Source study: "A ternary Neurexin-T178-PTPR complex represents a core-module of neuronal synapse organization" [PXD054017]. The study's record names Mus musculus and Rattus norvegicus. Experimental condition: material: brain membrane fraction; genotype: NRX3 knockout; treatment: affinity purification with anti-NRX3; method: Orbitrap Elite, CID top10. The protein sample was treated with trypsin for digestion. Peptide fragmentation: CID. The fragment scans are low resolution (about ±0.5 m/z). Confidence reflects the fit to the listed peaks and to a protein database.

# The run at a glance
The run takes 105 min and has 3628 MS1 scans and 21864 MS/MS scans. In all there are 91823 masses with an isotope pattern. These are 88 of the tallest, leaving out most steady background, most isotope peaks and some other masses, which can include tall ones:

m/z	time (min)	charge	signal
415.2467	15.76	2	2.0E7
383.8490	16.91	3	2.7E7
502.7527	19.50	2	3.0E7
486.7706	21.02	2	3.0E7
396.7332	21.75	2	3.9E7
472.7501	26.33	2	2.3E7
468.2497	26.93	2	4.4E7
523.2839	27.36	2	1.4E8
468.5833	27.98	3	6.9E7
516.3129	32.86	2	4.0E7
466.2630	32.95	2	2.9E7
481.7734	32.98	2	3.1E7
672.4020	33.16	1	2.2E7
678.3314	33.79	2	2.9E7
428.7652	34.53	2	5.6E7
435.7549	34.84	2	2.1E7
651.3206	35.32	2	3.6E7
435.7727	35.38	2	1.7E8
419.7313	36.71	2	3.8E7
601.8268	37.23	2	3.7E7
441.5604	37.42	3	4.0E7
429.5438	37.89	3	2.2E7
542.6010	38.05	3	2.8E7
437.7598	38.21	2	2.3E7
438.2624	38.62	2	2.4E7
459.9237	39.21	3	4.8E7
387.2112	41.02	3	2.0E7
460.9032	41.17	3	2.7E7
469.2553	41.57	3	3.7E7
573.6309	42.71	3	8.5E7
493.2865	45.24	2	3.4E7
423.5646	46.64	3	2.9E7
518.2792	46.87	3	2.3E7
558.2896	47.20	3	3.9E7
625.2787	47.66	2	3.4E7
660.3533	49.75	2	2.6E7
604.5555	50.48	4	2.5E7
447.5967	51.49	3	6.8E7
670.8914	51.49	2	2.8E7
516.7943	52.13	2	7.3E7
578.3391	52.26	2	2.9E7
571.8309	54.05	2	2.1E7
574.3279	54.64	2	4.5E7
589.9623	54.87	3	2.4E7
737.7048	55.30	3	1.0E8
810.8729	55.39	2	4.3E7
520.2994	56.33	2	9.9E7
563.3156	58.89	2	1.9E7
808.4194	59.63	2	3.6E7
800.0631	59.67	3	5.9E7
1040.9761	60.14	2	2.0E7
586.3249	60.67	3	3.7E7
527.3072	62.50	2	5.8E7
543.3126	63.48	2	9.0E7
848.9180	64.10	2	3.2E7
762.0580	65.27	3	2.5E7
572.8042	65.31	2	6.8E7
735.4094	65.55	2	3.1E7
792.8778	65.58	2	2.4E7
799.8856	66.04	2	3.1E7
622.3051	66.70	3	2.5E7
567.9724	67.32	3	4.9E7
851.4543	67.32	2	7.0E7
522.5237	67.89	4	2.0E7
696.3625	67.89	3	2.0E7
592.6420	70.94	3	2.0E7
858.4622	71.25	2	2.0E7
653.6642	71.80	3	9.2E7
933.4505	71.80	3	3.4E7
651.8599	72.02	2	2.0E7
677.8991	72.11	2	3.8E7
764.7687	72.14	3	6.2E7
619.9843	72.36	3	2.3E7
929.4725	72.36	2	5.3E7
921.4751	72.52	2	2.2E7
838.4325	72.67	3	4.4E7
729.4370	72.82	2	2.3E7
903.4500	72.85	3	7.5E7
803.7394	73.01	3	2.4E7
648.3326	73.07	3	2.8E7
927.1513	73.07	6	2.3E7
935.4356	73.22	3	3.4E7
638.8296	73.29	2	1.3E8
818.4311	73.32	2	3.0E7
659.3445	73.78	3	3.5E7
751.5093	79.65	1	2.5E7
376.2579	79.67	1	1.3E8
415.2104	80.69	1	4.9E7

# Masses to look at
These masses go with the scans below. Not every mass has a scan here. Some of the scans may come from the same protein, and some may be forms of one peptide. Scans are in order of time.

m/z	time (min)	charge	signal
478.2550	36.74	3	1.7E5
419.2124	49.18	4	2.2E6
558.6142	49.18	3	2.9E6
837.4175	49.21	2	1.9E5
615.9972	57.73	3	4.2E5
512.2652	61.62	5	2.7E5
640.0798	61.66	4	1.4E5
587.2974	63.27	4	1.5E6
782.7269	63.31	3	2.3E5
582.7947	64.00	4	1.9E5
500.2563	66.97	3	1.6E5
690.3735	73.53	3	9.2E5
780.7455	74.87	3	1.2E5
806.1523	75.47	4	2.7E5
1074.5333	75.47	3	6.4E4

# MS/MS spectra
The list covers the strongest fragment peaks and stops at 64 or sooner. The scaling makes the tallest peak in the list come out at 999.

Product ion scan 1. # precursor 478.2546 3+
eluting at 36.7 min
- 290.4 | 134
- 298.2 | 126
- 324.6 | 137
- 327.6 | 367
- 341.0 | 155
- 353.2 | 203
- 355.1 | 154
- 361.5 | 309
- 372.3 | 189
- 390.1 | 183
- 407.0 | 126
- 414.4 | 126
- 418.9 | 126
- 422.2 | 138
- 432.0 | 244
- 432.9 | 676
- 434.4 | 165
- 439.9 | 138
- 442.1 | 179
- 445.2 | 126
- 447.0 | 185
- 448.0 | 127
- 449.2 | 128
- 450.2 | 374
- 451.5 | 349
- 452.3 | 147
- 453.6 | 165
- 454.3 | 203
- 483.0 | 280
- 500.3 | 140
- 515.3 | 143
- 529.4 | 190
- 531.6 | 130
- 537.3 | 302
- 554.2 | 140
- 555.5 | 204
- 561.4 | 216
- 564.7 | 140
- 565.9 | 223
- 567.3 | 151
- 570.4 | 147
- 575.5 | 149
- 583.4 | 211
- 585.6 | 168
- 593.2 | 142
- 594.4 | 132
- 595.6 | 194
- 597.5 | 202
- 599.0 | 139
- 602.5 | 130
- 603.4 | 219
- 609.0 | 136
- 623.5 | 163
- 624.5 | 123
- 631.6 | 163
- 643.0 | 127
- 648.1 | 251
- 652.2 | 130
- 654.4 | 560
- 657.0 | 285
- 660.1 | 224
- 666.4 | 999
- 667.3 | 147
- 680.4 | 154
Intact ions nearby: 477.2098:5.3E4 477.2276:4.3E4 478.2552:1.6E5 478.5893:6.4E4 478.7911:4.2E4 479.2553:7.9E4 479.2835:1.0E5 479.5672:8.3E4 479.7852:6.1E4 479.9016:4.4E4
Peak annotations: 422.2 is y_3 +FKK | 537.3 is y_4 +D | 666.4 is y_5 +E | 418.9 is y_7 2+ +GI | 298.2 is b_2 +(+27.99)-RL | 654.4 is b_6 | 327.6 is b_6 2+ | 667.3 is y_5 isotope
Peptide candidates: {"(+27.99)-RLGQNGIEDFKK": "fair, 75%", "anything else": "speculative, 25%"}
Source protein: Serine/threonine-protein kinase MRCK beta (Cdc42bpb, Q7TT50, Mus musculus) (or a close relative), if the peptide is right

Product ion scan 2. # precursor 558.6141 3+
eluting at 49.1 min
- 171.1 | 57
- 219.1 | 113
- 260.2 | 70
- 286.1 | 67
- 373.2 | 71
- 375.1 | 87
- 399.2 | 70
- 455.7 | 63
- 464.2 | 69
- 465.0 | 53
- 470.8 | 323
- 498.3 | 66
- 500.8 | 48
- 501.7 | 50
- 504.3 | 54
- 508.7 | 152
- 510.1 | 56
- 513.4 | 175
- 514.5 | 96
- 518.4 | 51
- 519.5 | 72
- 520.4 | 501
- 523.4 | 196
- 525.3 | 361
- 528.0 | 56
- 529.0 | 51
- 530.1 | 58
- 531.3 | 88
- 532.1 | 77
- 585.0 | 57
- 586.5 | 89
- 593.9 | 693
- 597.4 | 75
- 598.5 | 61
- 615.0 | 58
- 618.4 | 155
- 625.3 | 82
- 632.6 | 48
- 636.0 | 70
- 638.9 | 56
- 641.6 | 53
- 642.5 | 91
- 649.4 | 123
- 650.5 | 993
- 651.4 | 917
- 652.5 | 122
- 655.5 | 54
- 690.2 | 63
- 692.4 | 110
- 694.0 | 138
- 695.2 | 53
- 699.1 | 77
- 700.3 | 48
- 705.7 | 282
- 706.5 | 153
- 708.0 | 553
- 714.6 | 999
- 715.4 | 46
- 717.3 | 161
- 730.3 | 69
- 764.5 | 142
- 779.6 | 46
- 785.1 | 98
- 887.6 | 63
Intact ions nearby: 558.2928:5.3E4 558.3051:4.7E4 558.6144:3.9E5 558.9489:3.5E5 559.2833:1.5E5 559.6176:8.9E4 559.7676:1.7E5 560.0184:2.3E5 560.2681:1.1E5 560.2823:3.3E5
Peak annotations: 260.2 is y_2 +IK | 373.2 is y_3 +I | 649.4 is y_5 +FE | 525.3 is y_8 2+ +RED | 593.9 is y_9 2+ +H | 650.5 is y_10 2+ +L | 714.6 is y_11 2+ +Q | 520.4 is y_12 3+ +M | 375.1 is b_3 +DMQ | 625.3 is b_5 +LH | 455.7 is b_7 2+ +RE | 513.4 is b_8 2+ +D | 708.0 is b_11 2+ +FEI | 219.1 is a_2 | 764.5 is y_6 or b_12 2+
Peptide candidates: {"DMQLHREDFEIIK": "firm, 99%"}
Source protein: Serine/threonine-protein kinase MRCK beta (Cdc42bpb, Q7TT50, Mus musculus)

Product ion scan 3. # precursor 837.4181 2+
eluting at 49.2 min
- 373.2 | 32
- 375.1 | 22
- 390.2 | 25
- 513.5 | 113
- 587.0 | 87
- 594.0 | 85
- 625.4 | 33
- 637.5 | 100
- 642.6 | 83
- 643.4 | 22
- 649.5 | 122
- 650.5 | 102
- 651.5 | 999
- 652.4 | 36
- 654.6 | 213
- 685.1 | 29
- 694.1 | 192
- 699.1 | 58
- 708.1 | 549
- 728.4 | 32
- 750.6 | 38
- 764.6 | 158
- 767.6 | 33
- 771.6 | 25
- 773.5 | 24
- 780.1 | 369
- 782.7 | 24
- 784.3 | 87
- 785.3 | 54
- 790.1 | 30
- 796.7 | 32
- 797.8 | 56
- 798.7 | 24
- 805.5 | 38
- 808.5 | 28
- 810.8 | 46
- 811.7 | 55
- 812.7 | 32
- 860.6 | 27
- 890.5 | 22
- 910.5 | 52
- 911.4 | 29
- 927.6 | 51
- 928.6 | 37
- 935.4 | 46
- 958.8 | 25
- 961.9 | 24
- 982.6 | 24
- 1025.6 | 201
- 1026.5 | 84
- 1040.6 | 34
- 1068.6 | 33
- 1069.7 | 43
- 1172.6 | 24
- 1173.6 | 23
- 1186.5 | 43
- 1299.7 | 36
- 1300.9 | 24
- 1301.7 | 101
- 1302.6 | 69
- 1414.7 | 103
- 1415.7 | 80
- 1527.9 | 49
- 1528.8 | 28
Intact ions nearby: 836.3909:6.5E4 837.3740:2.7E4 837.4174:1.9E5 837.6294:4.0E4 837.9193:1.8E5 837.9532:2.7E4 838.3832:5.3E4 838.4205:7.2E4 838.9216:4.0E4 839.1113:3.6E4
The same neutral mass as scan 2, in a different charge state and at about the same time. Recurring here: that scan's b_3, b_5, b_8 2+, b_11 2+, y_5 and y_9 2+.
Peak annotations: 649.5 is y_5 | 764.6 is y_6 +D | 594.0 is y_9 2+ +HRE | 1299.7 is y_10 +L | 780.1 is y_12 2+ +MQ | 375.1 is b_3 +DMQ | 625.4 is b_5 +LH | 910.5 is b_7 +RE | 1025.6 is b_8 +D | 513.5 is b_8 2+ | 1172.6 is b_9 +F | 587.0 is b_9 2+ | 1301.7 is b_10 +E | 651.5 is b_10 2+ | 1414.7 is b_11 +I | 708.1 is b_11 2+ | 1527.9 is b_12 +I | 911.4 is b_7 isotope | 1026.5 is b_8 isotope | 1302.6 is b_10 isotope | 1415.7 is b_11 isotope | 1528.8 is b_12 isotope
Peptide candidates: {"DMQLHREDFEIIK": "firm, 99%"}
Source protein: Serine/threonine-protein kinase MRCK beta (Cdc42bpb, Q7TT50, Mus musculus)

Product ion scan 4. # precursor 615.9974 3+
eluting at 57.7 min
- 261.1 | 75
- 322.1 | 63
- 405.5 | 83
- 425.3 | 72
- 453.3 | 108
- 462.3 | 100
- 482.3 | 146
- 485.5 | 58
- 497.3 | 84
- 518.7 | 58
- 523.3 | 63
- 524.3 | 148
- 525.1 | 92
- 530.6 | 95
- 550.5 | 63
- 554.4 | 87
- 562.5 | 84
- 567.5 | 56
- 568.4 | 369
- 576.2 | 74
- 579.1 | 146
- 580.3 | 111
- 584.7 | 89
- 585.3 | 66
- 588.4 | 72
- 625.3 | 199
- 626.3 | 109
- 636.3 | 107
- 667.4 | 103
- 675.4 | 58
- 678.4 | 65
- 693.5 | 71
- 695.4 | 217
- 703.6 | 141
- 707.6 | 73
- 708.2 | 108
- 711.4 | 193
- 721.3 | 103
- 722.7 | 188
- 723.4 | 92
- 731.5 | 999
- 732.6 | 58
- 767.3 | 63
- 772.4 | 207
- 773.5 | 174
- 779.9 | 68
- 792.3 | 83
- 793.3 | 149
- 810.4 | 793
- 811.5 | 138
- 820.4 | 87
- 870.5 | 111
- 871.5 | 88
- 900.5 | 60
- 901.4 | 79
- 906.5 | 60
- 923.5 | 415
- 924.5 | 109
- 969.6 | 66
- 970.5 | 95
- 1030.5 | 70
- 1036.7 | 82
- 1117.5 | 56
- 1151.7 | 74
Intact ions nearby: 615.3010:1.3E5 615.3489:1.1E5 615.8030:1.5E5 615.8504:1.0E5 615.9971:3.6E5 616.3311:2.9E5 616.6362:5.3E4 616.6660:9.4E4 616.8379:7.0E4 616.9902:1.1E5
Peak annotations: 425.3 is y_3 +HIR | 695.4 is y_6 +VNG | 568.4 is y_10 2+ | 625.3 is y_11 2+ +N | 731.5 is y_13 2+ +PD | 711.4 is b_6 | 1151.7 is b_10 | 576.2 is b_10 2+ | 779.9 is b_14 2+ | 678.4 is y_6-NH3 | 567.5 is b_10-H2O 2+ | 453.3 is b_8-H2O 2+ or y_8-H2O 2+ | 462.3 is y_8 2+ or b_8 2+ | 482.3 is y_4 or b_4 | 793.3 is b_7-NH3 or y_7-NH3 | 810.4 is y_7 or b_7 | 923.5 is y_8 or b_8 | 1036.7 is y_9 or b_9
Peptide candidates: {"(+27.99)-DIKPDNVLLDVNGHIR": "fair, 80%", "DIK(+27.99)PDNVLLDVNGHIR": "speculative, 5%"}
Source protein: Serine/threonine-protein kinase MRCK beta (Cdc42bpb, Q7TT50, Mus musculus)

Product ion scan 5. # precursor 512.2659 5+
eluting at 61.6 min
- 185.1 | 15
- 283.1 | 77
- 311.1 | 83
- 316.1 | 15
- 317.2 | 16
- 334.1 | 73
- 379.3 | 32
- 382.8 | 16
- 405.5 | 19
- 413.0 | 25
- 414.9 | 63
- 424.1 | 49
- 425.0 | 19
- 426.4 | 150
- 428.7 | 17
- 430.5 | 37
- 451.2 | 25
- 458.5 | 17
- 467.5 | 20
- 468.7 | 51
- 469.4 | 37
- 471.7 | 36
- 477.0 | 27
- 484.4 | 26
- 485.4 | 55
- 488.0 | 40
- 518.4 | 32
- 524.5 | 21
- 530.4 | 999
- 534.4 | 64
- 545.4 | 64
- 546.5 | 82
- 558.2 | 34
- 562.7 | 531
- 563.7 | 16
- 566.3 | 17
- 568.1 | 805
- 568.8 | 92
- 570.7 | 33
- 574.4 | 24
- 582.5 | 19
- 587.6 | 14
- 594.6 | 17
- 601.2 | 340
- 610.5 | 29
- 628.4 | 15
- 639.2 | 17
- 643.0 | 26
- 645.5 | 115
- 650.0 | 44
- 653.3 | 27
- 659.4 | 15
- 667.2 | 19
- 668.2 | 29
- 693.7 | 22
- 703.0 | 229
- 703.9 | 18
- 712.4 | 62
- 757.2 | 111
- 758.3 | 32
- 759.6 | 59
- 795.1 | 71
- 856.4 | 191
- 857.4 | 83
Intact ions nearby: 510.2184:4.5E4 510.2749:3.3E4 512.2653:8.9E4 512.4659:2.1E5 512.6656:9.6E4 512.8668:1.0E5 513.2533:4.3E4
Peak annotations: 574.4 is y_4 | 645.5 is y_10 2+ | 703.0 is y_11 2+ +D | 759.6 is y_12 2+ +I | 530.4 is y_13 3+ +A | 568.1 is y_14 3+ +L | 601.2 is y_15 3+ +V | 311.1 is b_2 +FY | 424.1 is b_3 +I | 757.2 is b_6 +GEM(+15.99) | 856.4 is b_7 +V | 283.1 is a_2 | 425.0 is b_3 isotope | 758.3 is b_6 isotope | 857.4 is b_7 isotope
Peptide candidates: {"FYIGEM(+15.99)VLAIDSIHQLHYVHR": "firm, 99%"}
Source protein: Serine/threonine-protein kinase MRCK beta (Cdc42bpb, Q7TT50, Mus musculus)

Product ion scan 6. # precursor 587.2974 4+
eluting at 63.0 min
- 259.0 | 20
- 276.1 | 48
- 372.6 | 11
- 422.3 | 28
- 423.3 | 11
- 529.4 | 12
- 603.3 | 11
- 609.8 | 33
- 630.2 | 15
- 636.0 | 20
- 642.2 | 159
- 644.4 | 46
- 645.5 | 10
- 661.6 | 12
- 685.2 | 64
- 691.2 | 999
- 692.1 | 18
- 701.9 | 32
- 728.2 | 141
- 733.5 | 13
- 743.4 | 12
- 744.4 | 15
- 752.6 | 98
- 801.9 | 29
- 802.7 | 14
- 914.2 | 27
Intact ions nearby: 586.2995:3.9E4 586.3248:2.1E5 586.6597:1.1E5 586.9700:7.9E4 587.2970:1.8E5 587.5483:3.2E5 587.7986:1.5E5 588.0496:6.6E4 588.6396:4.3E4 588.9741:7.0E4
Peak annotations: 701.9 is y_12 2+ | 801.9 is y_14 2+ +VT | 914.2 is y_16 2+ +SH | 609.8 is y_16 3+ | 642.2 is y_17 3+ +P | 691.2 is y_18 3+ +F | 276.1 is b_2 +FQ | 728.2 is y_19-H2O 3+ or y_19-NH3 3+ | 752.6 is y_13 2+ or b_13 2+
Peptide candidates: {"FQFPSHVTDVSEEAKDLIQR": "firm, 99%"}
Source protein: Serine/threonine-protein kinase MRCK beta (Cdc42bpb, Q7TT50, Mus musculus)

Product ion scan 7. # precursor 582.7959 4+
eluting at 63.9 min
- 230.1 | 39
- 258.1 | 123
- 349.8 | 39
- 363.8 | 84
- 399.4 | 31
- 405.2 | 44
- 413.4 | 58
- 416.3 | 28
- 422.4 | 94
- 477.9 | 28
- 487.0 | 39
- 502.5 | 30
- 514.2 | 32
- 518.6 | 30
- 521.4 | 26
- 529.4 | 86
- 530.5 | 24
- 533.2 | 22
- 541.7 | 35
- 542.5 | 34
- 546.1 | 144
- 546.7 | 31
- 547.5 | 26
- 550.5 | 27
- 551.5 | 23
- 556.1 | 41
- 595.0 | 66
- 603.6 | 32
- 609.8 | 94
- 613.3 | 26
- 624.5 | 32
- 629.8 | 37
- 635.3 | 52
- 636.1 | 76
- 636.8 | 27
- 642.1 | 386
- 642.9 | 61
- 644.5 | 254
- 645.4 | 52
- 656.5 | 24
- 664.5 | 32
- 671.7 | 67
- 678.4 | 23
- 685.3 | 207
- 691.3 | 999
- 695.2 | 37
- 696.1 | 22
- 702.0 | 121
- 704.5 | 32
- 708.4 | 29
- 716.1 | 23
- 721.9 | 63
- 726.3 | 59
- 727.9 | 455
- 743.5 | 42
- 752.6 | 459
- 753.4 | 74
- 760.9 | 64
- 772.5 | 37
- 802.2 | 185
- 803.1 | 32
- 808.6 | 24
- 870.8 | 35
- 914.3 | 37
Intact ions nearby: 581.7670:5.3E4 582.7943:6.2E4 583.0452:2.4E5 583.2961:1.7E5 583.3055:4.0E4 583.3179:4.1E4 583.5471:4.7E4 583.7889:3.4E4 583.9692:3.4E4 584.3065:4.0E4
Peak annotations: nothing assigned
Peptide candidates: no confident match

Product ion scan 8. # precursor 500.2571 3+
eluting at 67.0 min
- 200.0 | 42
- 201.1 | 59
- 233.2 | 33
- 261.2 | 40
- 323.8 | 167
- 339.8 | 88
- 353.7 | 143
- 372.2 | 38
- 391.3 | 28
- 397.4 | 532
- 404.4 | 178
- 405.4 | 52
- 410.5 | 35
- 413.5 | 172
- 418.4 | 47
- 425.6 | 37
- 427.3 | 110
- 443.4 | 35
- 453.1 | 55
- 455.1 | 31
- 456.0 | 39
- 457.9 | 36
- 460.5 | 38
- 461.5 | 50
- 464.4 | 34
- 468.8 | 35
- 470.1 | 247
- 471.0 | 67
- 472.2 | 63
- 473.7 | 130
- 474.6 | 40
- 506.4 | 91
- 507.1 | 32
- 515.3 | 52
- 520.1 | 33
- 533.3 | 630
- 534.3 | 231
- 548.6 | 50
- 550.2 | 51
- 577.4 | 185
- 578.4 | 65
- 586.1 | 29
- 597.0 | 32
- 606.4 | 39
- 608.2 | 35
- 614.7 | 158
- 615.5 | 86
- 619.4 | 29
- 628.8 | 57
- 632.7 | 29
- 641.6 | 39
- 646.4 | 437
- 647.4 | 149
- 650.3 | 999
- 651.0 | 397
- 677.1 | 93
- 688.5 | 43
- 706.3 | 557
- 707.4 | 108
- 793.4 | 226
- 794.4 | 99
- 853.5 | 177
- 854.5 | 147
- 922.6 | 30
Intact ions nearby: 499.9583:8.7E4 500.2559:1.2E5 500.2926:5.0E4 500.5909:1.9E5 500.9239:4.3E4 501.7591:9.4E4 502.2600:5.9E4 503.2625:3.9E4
Peak annotations: 404.4 is y_3 +WAK | 533.3 is y_4 +E | 646.4 is y_5 +L | 323.8 is y_5 2+ | 793.4 is y_6 +F | 397.4 is y_6 2+ | 922.6 is y_7 +E | 506.4 is b_4 | 577.4 is b_5 +A | 706.3 is b_6 +E | 353.7 is b_6 2+ | 853.5 is b_7 +F | 427.3 is b_7 2+ | 677.1 is b_11 2+ | 515.3 is y_4-H2O | 405.4 is y_3 isotope | 534.3 is y_4 isotope | 578.4 is b_5 isotope | 647.4 is y_5 isotope | 707.4 is b_6 isotope | 794.4 is y_6 isotope
Peptide candidates: {"DKYVAEFLEWAK": "firm, 99%"}
Source protein: Serine/threonine-protein kinase MRCK beta (Cdc42bpb, Q7TT50, Mus musculus)

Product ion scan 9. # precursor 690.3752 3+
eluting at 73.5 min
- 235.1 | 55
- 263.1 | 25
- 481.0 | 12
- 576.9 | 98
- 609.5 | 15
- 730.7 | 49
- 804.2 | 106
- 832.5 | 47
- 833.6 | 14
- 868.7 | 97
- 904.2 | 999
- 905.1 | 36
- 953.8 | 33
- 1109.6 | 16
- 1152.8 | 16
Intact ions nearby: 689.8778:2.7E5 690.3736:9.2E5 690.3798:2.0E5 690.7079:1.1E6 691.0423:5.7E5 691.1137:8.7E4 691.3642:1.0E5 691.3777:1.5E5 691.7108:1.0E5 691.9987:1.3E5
Peak annotations: 832.5 is y_7 | 730.7 is y_12 2+ | 804.2 is y_13 2+ +F | 868.7 is y_14 2+ +E | 904.2 is y_15 2+ +A | 953.8 is y_16 2+ +V | 263.1 is b_2 +YV | 1109.6 is b_9 | 235.1 is a_2 | 833.6 is y_7 isotope
Peptide candidates: {"YVAEFLEWAKPFTQLVK": "firm, 99%"}
Source protein: Serine/threonine-protein kinase MRCK beta (Cdc42bpb, Q7TT50, Mus musculus)

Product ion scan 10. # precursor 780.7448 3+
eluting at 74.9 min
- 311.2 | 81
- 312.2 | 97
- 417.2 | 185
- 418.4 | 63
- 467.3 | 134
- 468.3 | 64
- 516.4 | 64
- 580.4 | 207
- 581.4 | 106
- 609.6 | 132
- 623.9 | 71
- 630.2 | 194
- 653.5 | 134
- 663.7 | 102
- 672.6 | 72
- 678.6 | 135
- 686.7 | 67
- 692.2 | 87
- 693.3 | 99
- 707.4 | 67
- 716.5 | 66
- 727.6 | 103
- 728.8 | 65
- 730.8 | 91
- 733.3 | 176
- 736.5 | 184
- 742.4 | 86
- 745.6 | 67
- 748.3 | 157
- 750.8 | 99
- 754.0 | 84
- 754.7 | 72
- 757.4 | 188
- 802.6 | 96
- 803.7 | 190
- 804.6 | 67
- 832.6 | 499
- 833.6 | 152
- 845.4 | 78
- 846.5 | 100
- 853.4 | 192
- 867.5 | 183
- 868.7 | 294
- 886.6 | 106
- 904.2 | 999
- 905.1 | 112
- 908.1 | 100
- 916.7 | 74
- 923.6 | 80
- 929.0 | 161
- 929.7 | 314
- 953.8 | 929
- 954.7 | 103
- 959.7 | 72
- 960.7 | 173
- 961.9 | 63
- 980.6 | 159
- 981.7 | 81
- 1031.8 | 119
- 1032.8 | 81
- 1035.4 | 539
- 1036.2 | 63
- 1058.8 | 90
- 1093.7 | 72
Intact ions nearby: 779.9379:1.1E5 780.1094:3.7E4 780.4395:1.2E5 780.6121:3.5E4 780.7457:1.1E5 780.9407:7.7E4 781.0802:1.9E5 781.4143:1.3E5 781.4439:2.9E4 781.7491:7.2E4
Relative to scan 9, the neutral mass is about 271.11 Da heavier. Shared peaks include that scan's y_7, y_12 2+, y_15 2+ and y_16 2+.
Peak annotations: 832.6 is y_7 | 960.7 is y_8 +K | 1031.8 is y_9 +A | 609.6 is y_10 2+ +W | 730.8 is y_12 2+ +LE | 904.2 is y_15 2+ +AEF | 953.8 is y_16 2+ +V | 1035.4 is y_17 2+ +Y | 803.7 is b_13 2+ | 716.5 is b_6-H2O | 417.2 is b_3-H2O or y_7 2+ | 833.6 is y_7 isotope | 961.9 is y_8 isotope | 1032.8 is y_9 isotope
Peptide candidates: {"(+27.99)-DKYVAEFLEWAKPFTQLVK": "fair, 65%", "DK(+27.99)YVAEFLEWAKPFTQLVK": "speculative, 25%"}
Source protein: Serine/threonine-protein kinase MRCK beta (Cdc42bpb, Q7TT50, Mus musculus)

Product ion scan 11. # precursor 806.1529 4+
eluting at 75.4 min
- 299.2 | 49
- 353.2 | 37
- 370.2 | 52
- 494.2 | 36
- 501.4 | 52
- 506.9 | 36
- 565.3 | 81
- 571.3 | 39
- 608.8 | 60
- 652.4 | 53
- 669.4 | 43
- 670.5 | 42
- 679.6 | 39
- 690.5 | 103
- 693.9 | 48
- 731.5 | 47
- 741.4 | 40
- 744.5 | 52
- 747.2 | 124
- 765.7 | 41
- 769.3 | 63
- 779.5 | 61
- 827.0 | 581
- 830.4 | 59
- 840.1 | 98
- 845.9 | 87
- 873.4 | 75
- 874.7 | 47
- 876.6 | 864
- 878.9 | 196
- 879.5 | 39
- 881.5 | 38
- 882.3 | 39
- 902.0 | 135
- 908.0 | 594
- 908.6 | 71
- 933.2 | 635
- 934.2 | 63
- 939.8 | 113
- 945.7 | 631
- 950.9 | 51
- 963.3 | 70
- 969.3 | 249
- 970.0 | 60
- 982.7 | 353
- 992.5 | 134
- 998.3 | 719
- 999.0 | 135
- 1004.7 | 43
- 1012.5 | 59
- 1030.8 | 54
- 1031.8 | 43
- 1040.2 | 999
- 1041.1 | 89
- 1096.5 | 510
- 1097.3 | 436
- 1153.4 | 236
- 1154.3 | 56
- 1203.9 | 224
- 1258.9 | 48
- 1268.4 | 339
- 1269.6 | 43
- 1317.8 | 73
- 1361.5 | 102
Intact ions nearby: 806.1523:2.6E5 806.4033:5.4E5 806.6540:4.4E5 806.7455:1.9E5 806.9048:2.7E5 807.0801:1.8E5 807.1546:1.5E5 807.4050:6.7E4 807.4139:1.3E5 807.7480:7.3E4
Peak annotations: 608.8 is y_10 2+ | 690.5 is y_11 2+ +Y | 747.2 is y_12 2+ +L | 827.0 is y_13 2+ +C(+57.02) | 876.6 is y_14 2+ +V | 933.2 is y_15 2+ +L | 982.7 is y_16 2+ +V | 1040.2 is y_17 2+ +D | 1096.5 is y_18 2+ +L | 1153.4 is y_19 2+ +L | 1203.9 is y_20 2+ +T | 1268.4 is y_21 2+ +E | 845.9 is y_21 3+ | 1317.8 is y_22 2+ +V | 878.9 is y_22 3+ | 1361.5 is y_23 2+ +S | 908.0 is y_23 3+ | 945.7 is y_24 3+ +L | 998.3 is y_26 3+ +SA | 501.4 is b_5 | 902.0 is y_23-H2O 3+ | 299.2 is b_3-H2O | 571.3 is b_6-NH3 | 669.4 is b_7-H2O | 1012.5 is b_10-H2O | 840.1 is y_21-H2O 3+ or y_21-NH3 3+ | 969.3 is y_25 3+ or y_8-NH3
Peptide candidates: {"NDSALSVETLLDVLVC(+57.02)LYTEC(+57.02)SHSALRR": "firm, 99%"}
Source protein: Serine/threonine-protein kinase MRCK beta (Cdc42bpb, Q7TT50, Mus musculus)

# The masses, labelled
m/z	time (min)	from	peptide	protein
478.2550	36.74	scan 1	(+27.99)-RLGQNGIEDFKK (uncertain)	Cdc42bpb (or a close relative), if the peptide is right
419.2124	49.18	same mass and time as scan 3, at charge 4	DMQLHREDFEIIK	Cdc42bpb
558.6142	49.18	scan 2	DMQLHREDFEIIK	Cdc42bpb
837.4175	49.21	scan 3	DMQLHREDFEIIK	Cdc42bpb
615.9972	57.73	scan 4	(+27.99)-DIKPDNVLLDVNGHIR (site uncertain)	Cdc42bpb
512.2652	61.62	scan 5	FYIGEM(+15.99)VLAIDSIHQLHYVHR	Cdc42bpb
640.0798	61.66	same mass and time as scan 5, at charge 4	FYIGEM(+15.99)VLAIDSIHQLHYVHR	Cdc42bpb
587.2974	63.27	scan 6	FQFPSHVTDVSEEAKDLIQR	Cdc42bpb
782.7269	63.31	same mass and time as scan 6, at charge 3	FQFPSHVTDVSEEAKDLIQR	Cdc42bpb
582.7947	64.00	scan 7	no label	-
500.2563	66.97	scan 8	DKYVAEFLEWAK	Cdc42bpb
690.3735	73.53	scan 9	YVAEFLEWAKPFTQLVK	Cdc42bpb
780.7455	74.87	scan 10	(+27.99)-DKYVAEFLEWAKPFTQLVK (site uncertain)	Cdc42bpb
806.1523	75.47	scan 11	NDSALSVETLLDVLVC(+57.02)LYTEC(+57.02)SHSALRR	Cdc42bpb
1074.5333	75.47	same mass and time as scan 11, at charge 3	NDSALSVETLLDVLVC(+57.02)LYTEC(+57.02)SHSALRR	Cdc42bpb

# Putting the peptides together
- Scans 2, 3, 4, 5, 6, 8, 9, 10 and 11: 8 peptides of Serine/threonine-protein kinase MRCK beta (Cdc42bpb, Q7TT50, Mus musculus). These scans cover residues 21-80, 179-215 and 300-319 of its 1713 residues. Scan 1 may belong here too.